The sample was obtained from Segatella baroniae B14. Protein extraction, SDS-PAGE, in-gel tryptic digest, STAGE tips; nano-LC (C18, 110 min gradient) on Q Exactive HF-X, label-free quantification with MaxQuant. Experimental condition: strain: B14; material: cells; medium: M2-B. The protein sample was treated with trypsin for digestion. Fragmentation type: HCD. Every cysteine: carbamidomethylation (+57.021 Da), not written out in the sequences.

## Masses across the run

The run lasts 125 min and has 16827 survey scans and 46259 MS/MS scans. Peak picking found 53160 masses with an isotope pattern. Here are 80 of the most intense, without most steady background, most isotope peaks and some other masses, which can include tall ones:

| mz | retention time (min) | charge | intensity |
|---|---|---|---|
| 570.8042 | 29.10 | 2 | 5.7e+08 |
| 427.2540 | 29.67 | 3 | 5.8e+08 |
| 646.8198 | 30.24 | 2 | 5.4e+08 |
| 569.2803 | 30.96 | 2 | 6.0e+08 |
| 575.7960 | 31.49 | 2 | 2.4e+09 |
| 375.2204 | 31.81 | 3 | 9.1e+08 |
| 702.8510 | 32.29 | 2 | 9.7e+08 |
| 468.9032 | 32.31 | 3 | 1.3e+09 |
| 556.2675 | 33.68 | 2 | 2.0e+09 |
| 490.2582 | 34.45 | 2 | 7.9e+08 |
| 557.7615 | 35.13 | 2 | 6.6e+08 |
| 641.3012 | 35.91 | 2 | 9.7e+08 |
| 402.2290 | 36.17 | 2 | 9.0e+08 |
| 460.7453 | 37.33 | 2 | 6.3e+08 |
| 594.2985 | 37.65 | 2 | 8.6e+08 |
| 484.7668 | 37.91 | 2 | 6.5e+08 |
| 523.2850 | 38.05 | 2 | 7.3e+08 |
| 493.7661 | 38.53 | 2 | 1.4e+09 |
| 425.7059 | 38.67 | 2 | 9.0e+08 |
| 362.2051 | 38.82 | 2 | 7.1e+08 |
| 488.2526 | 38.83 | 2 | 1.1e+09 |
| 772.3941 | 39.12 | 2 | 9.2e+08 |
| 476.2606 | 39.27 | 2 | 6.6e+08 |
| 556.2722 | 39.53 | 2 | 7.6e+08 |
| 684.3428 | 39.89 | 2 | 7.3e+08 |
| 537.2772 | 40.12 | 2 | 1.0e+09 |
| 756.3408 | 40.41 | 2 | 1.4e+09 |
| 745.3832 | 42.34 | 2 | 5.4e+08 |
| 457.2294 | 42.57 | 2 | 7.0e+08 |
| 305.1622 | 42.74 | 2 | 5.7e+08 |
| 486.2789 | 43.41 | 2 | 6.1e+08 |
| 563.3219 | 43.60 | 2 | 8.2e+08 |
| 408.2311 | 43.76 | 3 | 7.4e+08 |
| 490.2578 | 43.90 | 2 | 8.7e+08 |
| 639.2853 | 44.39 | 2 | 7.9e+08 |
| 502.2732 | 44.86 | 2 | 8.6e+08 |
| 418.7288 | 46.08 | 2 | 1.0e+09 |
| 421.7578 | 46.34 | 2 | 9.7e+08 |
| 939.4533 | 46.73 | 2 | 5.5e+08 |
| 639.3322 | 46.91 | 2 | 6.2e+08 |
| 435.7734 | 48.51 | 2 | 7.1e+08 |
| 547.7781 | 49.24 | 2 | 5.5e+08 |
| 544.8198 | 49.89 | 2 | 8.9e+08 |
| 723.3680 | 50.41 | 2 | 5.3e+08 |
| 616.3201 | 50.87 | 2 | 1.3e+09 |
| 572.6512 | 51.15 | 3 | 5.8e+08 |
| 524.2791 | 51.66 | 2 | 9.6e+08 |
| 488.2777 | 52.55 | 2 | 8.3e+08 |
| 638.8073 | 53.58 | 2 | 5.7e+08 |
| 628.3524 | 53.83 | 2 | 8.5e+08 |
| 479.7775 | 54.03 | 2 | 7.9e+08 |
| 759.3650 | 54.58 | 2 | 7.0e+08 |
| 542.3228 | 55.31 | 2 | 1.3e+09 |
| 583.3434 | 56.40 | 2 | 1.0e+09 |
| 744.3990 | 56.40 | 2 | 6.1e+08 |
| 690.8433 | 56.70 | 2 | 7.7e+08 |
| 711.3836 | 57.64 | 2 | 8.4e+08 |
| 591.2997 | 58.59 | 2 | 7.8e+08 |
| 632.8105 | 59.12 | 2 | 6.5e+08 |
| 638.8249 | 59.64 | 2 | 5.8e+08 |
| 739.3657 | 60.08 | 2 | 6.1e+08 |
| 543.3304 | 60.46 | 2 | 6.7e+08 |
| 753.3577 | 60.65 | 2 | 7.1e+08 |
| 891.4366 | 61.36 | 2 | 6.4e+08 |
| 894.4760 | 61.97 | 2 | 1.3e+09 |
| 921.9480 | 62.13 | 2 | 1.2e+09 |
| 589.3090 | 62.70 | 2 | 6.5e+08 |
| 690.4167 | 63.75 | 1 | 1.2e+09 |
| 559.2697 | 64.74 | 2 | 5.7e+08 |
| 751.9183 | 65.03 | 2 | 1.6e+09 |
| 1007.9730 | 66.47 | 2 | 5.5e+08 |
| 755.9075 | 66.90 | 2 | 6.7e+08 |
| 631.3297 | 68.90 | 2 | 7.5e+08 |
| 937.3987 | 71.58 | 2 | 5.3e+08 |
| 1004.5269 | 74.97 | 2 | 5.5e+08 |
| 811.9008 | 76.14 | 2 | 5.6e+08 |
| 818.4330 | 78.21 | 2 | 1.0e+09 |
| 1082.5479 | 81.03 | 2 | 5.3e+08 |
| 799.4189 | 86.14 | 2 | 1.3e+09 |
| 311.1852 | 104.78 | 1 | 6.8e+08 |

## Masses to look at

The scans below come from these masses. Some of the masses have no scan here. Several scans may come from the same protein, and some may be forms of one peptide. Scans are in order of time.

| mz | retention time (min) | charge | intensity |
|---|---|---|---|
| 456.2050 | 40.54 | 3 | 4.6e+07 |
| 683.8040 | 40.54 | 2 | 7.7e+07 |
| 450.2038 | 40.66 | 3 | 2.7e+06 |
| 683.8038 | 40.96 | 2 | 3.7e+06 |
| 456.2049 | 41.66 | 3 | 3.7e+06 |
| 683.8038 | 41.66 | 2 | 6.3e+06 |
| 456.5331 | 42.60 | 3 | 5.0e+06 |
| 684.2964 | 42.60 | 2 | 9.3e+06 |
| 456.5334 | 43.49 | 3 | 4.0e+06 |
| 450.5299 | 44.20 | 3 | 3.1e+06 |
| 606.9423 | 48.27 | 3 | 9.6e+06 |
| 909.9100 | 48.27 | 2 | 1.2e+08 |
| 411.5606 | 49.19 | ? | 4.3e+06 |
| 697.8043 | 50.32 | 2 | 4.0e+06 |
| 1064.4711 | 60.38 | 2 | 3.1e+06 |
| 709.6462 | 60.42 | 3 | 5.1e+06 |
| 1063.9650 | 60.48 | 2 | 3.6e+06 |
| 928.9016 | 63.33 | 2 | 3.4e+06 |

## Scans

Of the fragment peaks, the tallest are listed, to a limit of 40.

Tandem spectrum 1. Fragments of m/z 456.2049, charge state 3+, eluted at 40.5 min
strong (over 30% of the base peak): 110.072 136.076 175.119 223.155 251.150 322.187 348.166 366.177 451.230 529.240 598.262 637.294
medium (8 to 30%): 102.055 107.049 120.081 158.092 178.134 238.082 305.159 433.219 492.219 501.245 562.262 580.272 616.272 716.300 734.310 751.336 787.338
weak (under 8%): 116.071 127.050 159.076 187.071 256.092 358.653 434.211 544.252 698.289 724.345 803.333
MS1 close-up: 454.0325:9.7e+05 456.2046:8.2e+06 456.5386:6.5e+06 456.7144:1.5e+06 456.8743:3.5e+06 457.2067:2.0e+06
Labelled peaks: 451.230 y3+; 322.187 y2+; 366.177 b3+; 110.072 imm. H; 637.294 y5+; 529.240 b4+; 223.155 a2+; 251.150 b2+; 136.076 imm. Y; 175.119 y1+; 348.166 b3-H2O+; 598.262 b5-H2O+; 433.219 y3-H2O+; 580.272 y4+; 102.055 imm. E; 501.245 a4+; 734.310 y6-NH3+; 616.272 b5+; 120.081 imm. F; 751.336 y6+; 158.092 y1-NH3+; 305.159 y2-NH3+; 562.262 y4-H2O+; 492.219 y8-H2O++; 787.338 b7+; 187.071 int. GE; 159.076 int. GE-CO
Match: HIDYSNGEEFR
Confidence: 99%
Protein: Uncharacterized protein (PBR_0146, D8DXW1, Segatella baroniae)

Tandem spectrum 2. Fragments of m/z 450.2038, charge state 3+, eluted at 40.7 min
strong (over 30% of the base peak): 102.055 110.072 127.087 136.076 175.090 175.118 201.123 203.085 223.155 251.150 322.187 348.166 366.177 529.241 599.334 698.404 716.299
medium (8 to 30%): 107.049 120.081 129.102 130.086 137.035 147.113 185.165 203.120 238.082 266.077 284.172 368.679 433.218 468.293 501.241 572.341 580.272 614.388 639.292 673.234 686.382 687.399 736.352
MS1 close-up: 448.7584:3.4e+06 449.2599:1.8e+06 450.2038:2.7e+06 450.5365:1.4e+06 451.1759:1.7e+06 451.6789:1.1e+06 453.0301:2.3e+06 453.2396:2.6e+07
Labelled peaks: 136.076 imm. Y; 110.072 imm. H; 322.187 y2+; 223.155 a2+; 251.150 b2+; 366.177 b3+; 175.118 y1+; 529.241 b4+; 348.166 b3-H2O+; 102.055 imm. E; 716.299 y6-NH3+; 433.218 y3+; 120.081 imm. F; 501.241 a4+
Match: HIDYSNGEE[Dehydrated]FR
Confidence: 45%
Could also be: HIDYS[Dehydrated]NGEEFR [25%]; HIDYSNGE[Dehydrated]EFR [10%]
Positional isomers that this scan does not fully resolve.
Protein: Uncharacterized protein (PBR_0146, D8DXW1, Segatella baroniae), if the peptide is right

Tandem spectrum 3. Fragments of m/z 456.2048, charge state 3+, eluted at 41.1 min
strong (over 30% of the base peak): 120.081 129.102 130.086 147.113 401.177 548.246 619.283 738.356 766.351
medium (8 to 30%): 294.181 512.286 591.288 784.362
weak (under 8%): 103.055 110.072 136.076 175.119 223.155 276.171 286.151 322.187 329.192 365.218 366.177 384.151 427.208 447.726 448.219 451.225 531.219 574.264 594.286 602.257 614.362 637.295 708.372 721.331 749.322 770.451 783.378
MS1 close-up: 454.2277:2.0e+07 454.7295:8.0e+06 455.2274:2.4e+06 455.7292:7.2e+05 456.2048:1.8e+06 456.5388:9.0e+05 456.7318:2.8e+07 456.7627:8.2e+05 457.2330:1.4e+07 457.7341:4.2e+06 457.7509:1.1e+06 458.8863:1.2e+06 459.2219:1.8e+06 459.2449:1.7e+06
The same precursor as scan 1. The peaks in common include that scan's b3+, y1+, y2+, y3+ and y5+.
Labelled peaks: 619.283 y5-H2O+; 120.081 imm. F; 451.225 y3+; 175.119 y1+; 322.187 y2+; 637.295 y5+; 110.072 imm. H; 366.177 b3+; 136.076 imm. Y; 223.155 a2+
Match: HIDYSNGEEFR
Confidence: 98%
Protein: Uncharacterized protein (PBR_0146, D8DXW1, Segatella baroniae)
Probably mixed in: REDFAFK (2+), giving 147.113 y1+; 286.151 b2+; 294.181 y2+; 365.218 y3+; 401.177 b3+; 512.286 y4+; 548.246 b4+; 766.351 b6+

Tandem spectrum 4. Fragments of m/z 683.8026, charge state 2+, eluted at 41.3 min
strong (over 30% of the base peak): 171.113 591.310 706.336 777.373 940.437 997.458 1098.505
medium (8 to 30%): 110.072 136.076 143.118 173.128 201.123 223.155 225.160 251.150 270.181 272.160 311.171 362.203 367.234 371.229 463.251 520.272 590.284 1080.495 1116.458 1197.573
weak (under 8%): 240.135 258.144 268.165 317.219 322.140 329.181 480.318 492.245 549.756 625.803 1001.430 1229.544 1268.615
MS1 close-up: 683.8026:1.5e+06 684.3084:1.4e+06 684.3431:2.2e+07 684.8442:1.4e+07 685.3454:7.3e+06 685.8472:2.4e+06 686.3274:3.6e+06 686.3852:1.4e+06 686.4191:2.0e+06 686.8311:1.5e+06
Labelled peaks: 1116.458 y9+; 223.155 a2+; 136.076 imm. Y; 110.072 imm. H; 251.150 b2+; 1001.430 y8+; 1229.544 y10+
Match: HIDYSNGEEFR
Confidence: 90%
Protein: Uncharacterized protein (PBR_0146, D8DXW1, Segatella baroniae)
Probably mixed in: VAVTGYADAGTGSAK (2+), giving 171.113 b2+; 270.181 b3+; 362.203 y4+; 371.229 b4+; 463.251 y5+; 520.272 y6+; 591.310 b6+; 706.336 y8+; 777.373 b8+; 940.437 y10+; 997.458 y11+; 1098.505 y12+; 1197.573 y13+; 1268.615 y14+

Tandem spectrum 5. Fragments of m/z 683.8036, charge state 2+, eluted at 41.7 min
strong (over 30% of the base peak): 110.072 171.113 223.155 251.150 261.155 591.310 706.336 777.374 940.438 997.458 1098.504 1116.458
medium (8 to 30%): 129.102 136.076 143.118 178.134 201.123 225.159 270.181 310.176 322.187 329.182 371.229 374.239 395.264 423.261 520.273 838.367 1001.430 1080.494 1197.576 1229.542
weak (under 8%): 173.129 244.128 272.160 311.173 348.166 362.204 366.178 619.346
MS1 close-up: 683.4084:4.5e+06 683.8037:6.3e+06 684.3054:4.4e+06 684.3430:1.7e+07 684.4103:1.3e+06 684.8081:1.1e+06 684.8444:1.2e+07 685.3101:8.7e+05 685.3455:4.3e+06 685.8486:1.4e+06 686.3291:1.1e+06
The same neutral mass as scan 1, in a different charge state. Shared peaks include scan 1's b2+, b3+ and y2+.
Labelled peaks: 1116.458 y9+; 223.155 a2+; 110.072 imm. H; 251.150 b2+; 1001.430 y8+; 1229.542 y10+; 322.187 y2+; 136.076 imm. Y; 838.367 y7+; 348.166 b3-H2O+; 366.178 b3+
Match: HIDYSNGEEFR
Confidence: 99%
Protein: Uncharacterized protein (PBR_0146, D8DXW1, Segatella baroniae)
Probably mixed in: VAVTGYADAGTGSAK (2+), giving 171.113 b2+; 270.181 b3+; 362.204 y4+; 371.229 b4+; 520.273 y6+; 591.310 b6+; 706.336 y8+; 777.374 b8+; 940.438 y10+; 997.458 y11+; 1098.504 y12+; 1197.576 y13+

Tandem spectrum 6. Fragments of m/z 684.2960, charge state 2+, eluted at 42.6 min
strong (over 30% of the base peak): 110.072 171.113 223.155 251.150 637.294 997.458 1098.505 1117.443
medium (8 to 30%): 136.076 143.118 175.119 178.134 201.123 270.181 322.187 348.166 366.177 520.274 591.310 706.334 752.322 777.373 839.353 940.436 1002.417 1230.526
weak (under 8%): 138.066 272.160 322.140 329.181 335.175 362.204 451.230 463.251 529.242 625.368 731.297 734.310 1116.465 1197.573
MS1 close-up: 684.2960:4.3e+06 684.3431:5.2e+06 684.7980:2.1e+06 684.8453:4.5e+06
Compared with scan 1, this peptide measures about 0.98 Da heavier. The peaks in common include scan 1's b2+, b3+, b4+, y1+, y2+, y3+ and y5+. Moved by the same mass: that scan's y6+ to 752.322.
Labelled peaks: 223.155 a2+; 1117.443 y9+; 110.072 imm. H; 637.294 y5+; 251.150 b2+; 1002.417 y8+; 1230.526 y10+; 322.187 y2+; 839.353 y7+; 752.322 y6+; 348.166 b3-H2O+; 366.177 b3+; 136.076 imm. Y; 175.119 y1+; 451.230 y3+; 734.310 y6-H2O+; 731.297 b6+; 529.242 b4+
Match: HIDYSN[Deamidated]GEEFR
Confidence: 99%
Protein: Uncharacterized protein (PBR_0146, D8DXW1, Segatella baroniae)

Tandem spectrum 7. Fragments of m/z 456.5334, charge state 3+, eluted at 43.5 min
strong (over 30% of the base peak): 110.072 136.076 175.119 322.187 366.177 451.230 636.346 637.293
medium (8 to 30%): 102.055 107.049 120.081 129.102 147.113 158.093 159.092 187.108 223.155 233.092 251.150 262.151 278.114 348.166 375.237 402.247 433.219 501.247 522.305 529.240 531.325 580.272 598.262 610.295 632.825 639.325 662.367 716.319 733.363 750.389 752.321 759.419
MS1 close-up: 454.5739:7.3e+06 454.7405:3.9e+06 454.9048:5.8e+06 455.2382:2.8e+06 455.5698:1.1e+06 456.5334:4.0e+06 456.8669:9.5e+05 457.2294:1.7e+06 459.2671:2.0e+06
The same neutral mass as scan 6, in a different charge state. Shared peaks include that scan's b2+, b3+, b4+, y1+, y2+, y3+, y5+ and y6+.
Labelled peaks: 136.076 imm. Y; 451.230 y3+; 322.187 y2+; 175.119 y1+; 637.293 y5+; 366.177 b3+; 110.072 imm. H; 223.155 a2+; 120.081 imm. F; 251.150 b2+; 529.240 b4+; 348.166 b3-H2O+; 598.262 b5-H2O+; 752.321 y6+; 580.272 y4+; 102.055 imm. E; 501.247 a4+; 158.093 y1-NH3+; 433.219 y3-H2O+
Match: HIDYSN[Deamidated]GEEFR
Confidence: 99%
Protein: Uncharacterized protein (PBR_0146, D8DXW1, Segatella baroniae)

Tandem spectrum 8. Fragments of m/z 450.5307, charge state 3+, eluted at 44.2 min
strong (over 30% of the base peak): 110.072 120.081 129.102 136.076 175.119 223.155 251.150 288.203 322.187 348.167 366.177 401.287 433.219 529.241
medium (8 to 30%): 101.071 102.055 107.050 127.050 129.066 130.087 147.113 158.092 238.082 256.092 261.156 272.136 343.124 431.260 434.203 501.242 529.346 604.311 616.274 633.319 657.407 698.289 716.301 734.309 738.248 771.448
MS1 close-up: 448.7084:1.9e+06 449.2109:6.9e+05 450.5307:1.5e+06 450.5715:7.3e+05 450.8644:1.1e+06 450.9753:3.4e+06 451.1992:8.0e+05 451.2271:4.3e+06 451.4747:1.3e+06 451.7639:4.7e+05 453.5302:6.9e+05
Against scan 3, the neutral mass is about 17.02 Da lighter. Recurring here: scan 3's b3+, y1+ and y2+.
Labelled peaks: 322.187 y2+; 175.119 y1+; 110.072 imm. H; 366.177 b3+; 120.081 imm. F; 136.076 imm. Y; 223.155 a2+; 348.167 b3-H2O+; 251.150 b2+; 529.241 b4+; 433.219 y3-H2O+; 734.309 y6+; 158.092 y1-NH3+; 716.301 y6-H2O+; 501.242 a4+; 102.055 imm. E; 616.274 b5+; 434.203 y3-NH3+
Match: HIDYSN[Ammonia-loss]GEEFR
Confidence: 70%
Protein: Uncharacterized protein (PBR_0146, D8DXW1, Segatella baroniae), if the peptide is right

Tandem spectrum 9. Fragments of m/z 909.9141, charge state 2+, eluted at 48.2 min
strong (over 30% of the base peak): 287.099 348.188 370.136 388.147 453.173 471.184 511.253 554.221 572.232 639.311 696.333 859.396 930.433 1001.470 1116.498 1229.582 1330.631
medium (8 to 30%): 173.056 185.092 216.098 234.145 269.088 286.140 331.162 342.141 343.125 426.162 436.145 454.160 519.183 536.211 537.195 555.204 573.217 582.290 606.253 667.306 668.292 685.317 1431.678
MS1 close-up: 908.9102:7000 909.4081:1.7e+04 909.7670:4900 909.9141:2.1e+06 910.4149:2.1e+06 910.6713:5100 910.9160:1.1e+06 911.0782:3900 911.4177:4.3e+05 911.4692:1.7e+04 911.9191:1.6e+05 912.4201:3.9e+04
Labelled peaks: 1116.498 y11+; 696.333 y7+; 859.396 y8+; 511.253 y4+; 348.188 y3+; 1330.631 y13+; 388.147 b4+; 930.433 y9+; 1229.582 y12+; 1001.470 y10+; 639.311 y6+; 287.099 b3+; 370.136 b4-H2O+; 471.184 b5-H2O+; 572.232 b6-H2O+; 234.145 y2+; 1431.678 y14+; 582.290 y5+; 173.056 b2+; 331.162 y3-NH3+; 216.098 int. NT; 269.088 b3-H2O+; 685.317 b7-H2O+; 573.217 b6-NH3+
Match: DGNTTTIDAAYGGAYNSK
Confidence: 99%
Protein: Uncharacterized protein (PBR_0146, D8DXW1, Segatella baroniae)

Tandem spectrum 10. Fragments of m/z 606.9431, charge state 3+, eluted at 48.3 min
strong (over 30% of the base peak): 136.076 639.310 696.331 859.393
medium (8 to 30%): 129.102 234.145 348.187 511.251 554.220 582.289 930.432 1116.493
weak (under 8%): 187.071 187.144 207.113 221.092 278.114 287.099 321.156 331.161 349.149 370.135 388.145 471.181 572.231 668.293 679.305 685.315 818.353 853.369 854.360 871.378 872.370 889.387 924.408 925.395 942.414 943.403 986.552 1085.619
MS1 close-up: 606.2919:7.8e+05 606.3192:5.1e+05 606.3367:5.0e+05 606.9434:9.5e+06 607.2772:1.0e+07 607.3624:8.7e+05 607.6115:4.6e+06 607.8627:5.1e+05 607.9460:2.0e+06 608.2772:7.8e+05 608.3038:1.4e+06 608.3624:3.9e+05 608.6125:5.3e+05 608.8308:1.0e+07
Same neutral mass as scan 9, in a different charge state and at about the same time. The peaks in common include that scan's y3+, y4+, y5+, y6+, y7+, y8+, y9+ and y11+.
Labelled peaks: 696.331 y7+; 136.076 imm. Y; 859.393 y8+; 639.310 y6+; 511.251 y4+; 348.187 y3+; 129.102 y1-H2O+; 582.289 y5+; 234.145 y2+; 930.432 y9+; 1116.493 y11+; 331.161 y3-NH3+; 278.114 int. YN; 818.353 b8+; 572.231 b6-H2O+; 679.305 y7-NH3+; 871.378 b9-H2O+; 872.370 b9-NH3+; 388.145 b4+; 943.403 b10-NH3+; 942.414 b10-H2O+; 471.181 b5-H2O+; 889.387 b9+; 221.092 int. YG; 287.099 b3+; 370.135 b4-H2O+; 349.149 int. AYN; 685.315 b7-H2O+; 187.071 int. DA
Match: DGNTTTIDAAYGGAYNSK
Confidence: 99%
Protein: Uncharacterized protein (PBR_0146, D8DXW1, Segatella baroniae)

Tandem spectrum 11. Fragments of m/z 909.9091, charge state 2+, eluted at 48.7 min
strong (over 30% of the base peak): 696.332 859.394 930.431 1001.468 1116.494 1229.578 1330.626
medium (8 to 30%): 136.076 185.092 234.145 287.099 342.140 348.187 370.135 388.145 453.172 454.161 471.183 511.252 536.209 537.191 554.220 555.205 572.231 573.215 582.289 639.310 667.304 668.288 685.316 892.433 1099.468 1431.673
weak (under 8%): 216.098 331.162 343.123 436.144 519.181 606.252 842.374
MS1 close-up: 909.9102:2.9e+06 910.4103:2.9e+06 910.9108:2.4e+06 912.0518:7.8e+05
The same neutral mass as scan 10, in a different charge state and at about the same time. The peaks in common include that scan's y3+, y4+, y5+, y6+, y7+, y8+, y9+ and y11+.
Labelled peaks: 1116.494 y11+; 696.332 y7+; 859.394 y8+; 1330.626 y13+; 1001.468 y10+; 1229.578 y12+; 930.431 y9+; 511.252 y4+; 639.310 y6+; 1431.673 y14+; 348.187 y3+; 388.145 b4+; 572.231 b6-H2O+; 471.183 b5-H2O+; 370.135 b4-H2O+; 287.099 b3+; 234.145 y2+; 582.289 y5+; 136.076 imm. Y; 1099.468 y11-NH3+; 573.215 b6-NH3+; 685.316 b7-H2O+; 842.374 y8-NH3+; 331.162 y3-NH3+; 216.098 int. NT
Match: DGNTTTIDAAYGGAYNSK
Confidence: 99%
Protein: Uncharacterized protein (PBR_0146, D8DXW1, Segatella baroniae)

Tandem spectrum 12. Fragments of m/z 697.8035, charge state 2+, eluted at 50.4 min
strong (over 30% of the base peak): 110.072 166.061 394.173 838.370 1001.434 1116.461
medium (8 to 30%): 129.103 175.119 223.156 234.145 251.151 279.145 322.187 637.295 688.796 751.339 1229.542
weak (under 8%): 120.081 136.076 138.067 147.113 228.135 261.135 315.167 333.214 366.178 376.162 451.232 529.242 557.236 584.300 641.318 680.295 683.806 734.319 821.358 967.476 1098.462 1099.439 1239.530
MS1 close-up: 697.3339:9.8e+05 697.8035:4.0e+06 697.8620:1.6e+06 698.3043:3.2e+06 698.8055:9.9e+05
Relative to scan 1, the neutral mass is about 28.00 Da heavier. Shared peaks include that scan's y1+, y2+, y3+, y5+ and y6+. Shifted by that mass: scan 1's b2+ to 279.145, b3+ to 394.173, b4+ to 557.236.
Labelled peaks: 166.061 b1+; 1116.461 y9+; 394.173 b3+; 110.072 imm. H; 1001.434 y8+; 838.370 y7+; 688.796 prec-H2O++; 251.151 a2+; 279.145 b2+; 1229.542 y10+; 322.187 y2+; 751.339 y6+; 175.119 y1+; 637.295 y5+; 138.067 a1+; 1099.439 y9-NH3+; 136.076 imm. Y; 529.242 a4+; 557.236 b4+; 120.081 imm. F; 451.232 y3+; 376.162 b3-H2O+; 261.135 b2-H2O+; 366.178 a3+
Match: [Formyl]-HIDYSNGEEFR
Confidence: 90%
Protein: Uncharacterized protein (PBR_0146, D8DXW1, Segatella baroniae)

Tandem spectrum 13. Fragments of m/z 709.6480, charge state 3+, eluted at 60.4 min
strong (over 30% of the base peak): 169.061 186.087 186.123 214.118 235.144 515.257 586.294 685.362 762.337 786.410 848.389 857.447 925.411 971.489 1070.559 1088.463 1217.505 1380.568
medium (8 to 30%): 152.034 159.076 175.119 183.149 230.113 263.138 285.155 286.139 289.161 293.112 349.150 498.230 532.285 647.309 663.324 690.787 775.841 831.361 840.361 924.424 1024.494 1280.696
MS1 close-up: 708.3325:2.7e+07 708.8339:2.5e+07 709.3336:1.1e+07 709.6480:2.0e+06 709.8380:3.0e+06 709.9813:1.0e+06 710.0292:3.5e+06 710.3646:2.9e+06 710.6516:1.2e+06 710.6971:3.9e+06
Labelled peaks: 1088.463 y8+; 515.257 y4-NH3+; 186.087 b2+; 1217.505 y9+; 1380.568 y10+; 235.144 int. YV-CO; 169.061 b2-NH3+; 762.337 y6+; 647.309 y5+; 349.150 b3+; 175.119 y1+; 532.285 y4+; 831.361 y13-H2O++; 690.787 y10++; 840.361 y13++; 293.112 int. YE; 775.841 y12++; 263.138 int. YV; 286.139 int. VEG
Match: GQYVEGLYEYYDDNKDR
Confidence: 99%
Protein: Uncharacterized protein (PBR_0146, D8DXW1, Segatella baroniae)
Probably mixed in: NVAGYASANPIVNATVAPENR (3+), giving 214.118 b2+; 285.155 b3+; 289.161 y2+; 586.294 y5+; 685.362 y6+; 786.410 y7+; 848.389 b9+; 857.447 y8+; 971.489 y9+; 1070.559 y10+; 1280.696 y12+

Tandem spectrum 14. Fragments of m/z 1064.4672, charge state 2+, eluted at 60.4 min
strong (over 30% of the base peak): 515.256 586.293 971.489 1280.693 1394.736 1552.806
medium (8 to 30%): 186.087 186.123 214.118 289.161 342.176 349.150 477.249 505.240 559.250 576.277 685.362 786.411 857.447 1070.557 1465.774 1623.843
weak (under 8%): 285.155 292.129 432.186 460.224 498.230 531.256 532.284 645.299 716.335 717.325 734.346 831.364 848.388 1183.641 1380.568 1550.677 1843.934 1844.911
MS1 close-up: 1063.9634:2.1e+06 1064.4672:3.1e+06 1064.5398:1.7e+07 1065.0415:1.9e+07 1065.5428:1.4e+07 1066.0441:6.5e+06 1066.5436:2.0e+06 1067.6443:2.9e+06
Labelled peaks: 515.256 y4-NH3+; 559.250 b5-H2O+; 349.150 b3+; 186.087 b2+; 1380.568 y10+; 831.364 y13-H2O++; 1550.677 y12+; 532.284 y4+
Match: GQYVEGLYEYYDDNKDR via the M+1 peak
Confidence: 70%
Protein: Uncharacterized protein (PBR_0146, D8DXW1, Segatella baroniae), if the peptide is right

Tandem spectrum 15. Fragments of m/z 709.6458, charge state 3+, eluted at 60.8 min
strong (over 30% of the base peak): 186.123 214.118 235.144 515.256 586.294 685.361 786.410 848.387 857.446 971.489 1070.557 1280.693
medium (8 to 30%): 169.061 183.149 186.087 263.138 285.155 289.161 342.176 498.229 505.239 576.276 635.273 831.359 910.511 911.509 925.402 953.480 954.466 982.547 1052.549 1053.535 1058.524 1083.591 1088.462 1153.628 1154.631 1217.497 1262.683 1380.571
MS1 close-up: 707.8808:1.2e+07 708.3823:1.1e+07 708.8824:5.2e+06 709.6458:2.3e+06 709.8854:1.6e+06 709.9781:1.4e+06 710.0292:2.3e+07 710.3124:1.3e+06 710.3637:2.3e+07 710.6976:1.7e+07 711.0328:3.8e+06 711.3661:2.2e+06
Same precursor as scan 13 and at about the same time. Recurring here: scan 13's b2+, y8+, y9+ and y10+.
Labelled peaks: 515.256 y4-NH3+; 1088.462 y8+; 186.087 b2+; 925.402 y7+; 1217.497 y9+; 831.359 y13-H2O++; 1380.571 y10+; 169.061 b2-NH3+
Match: GQYVEGLYEYYDDNKDR
Confidence: 90%
Protein: Uncharacterized protein (PBR_0146, D8DXW1, Segatella baroniae)
Probably mixed in: NVAGYASANPIVNATVAPENR (3+), giving 214.118 b2+; 285.155 b3+; 289.161 y2+; 342.176 b4+; 505.239 b5+; 576.276 b6+; 586.294 y5+; 685.361 y6+; 786.410 y7+; 848.387 b9+; 857.446 y8+; 971.489 y9+; 1058.524 b11+; 1070.557 y10+; 1280.693 y12+

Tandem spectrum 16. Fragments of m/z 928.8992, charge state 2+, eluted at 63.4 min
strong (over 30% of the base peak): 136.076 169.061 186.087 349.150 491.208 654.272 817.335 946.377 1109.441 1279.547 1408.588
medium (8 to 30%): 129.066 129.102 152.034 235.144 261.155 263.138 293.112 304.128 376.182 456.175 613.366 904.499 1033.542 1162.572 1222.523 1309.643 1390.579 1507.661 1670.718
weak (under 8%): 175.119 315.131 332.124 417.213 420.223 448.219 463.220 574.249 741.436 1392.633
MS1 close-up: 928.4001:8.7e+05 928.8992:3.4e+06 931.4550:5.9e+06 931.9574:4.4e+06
Labelled peaks: 186.087 b2+; 349.150 b3+; 1279.547 y10+; 1109.441 y8+; 1408.588 y11+; 136.076 imm. Y; 817.335 y6+; 654.272 y5+; 169.061 b2-NH3+; 946.377 y7+; 491.208 y4+; 235.144 int. YV-CO; 261.155 y2+; 1507.661 y12+; 376.182 y3+; 293.112 int. YE; 263.138 int. YV; 1390.579 y11-H2O+; 456.175 int. YEY; 1222.523 y9+; 129.102 y1-H2O+; 1670.718 y13+; 448.219 b4+; 332.124 b3-NH3+; 463.220 int. EGLY; 420.223 a4+
Match: GQYVEGLYEYYDDNK via the M+1 peak
Confidence: 99%
Protein: Uncharacterized protein (PBR_0146, D8DXW1, Segatella baroniae)

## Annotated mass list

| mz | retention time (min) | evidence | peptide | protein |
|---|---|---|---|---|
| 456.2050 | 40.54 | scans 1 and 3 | HIDYSNGEEFR | Uncharacterized protein (D8DXW1) |
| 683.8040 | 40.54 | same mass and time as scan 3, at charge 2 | HIDYSNGEEFR | Uncharacterized protein (D8DXW1) |
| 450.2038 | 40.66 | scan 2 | HIDYSNGEE[Dehydrated]FR (only a guess) | Uncharacterized protein (D8DXW1), if the peptide is right |
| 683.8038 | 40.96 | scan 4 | HIDYSNGEEFR | Uncharacterized protein (D8DXW1) |
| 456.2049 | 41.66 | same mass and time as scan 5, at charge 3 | HIDYSNGEEFR | Uncharacterized protein (D8DXW1) |
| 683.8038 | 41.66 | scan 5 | HIDYSNGEEFR | Uncharacterized protein (D8DXW1) |
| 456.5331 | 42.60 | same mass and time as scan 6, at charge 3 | HIDYSN[Deamidated]GEEFR | Uncharacterized protein (D8DXW1) |
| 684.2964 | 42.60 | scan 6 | HIDYSN[Deamidated]GEEFR | Uncharacterized protein (D8DXW1) |
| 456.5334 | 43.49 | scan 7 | HIDYSN[Deamidated]GEEFR | Uncharacterized protein (D8DXW1) |
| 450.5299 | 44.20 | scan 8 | HIDYSN[Ammonia-loss]GEEFR (uncertain) | Uncharacterized protein (D8DXW1), if the peptide is right |
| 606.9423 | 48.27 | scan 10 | DGNTTTIDAAYGGAYNSK | Uncharacterized protein (D8DXW1) |
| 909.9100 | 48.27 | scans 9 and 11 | DGNTTTIDAAYGGAYNSK | Uncharacterized protein (D8DXW1) |
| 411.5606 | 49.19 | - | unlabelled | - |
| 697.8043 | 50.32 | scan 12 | [Formyl]-HIDYSNGEEFR | Uncharacterized protein (D8DXW1) |
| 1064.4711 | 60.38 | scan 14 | GQYVEGLYEYYDDNKDR via the M+1 peak (uncertain) | Uncharacterized protein (D8DXW1), if the peptide is right |
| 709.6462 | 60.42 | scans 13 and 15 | GQYVEGLYEYYDDNKDR | Uncharacterized protein (D8DXW1) |
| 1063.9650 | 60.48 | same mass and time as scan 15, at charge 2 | GQYVEGLYEYYDDNKDR | Uncharacterized protein (D8DXW1) |
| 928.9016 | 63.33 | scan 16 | GQYVEGLYEYYDDNK via the M+1 peak | Uncharacterized protein (D8DXW1) |

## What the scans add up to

- Scans 1, 3, 4, 5, 6, 7, 9, 10, 11, 12, 13, 15 and 16: 4 peptides of Uncharacterized protein (PBR_0146, D8DXW1, Segatella baroniae). These scans cover residues 167-212 of its 531 residues. Scans 2, 8 and 14 may belong here too.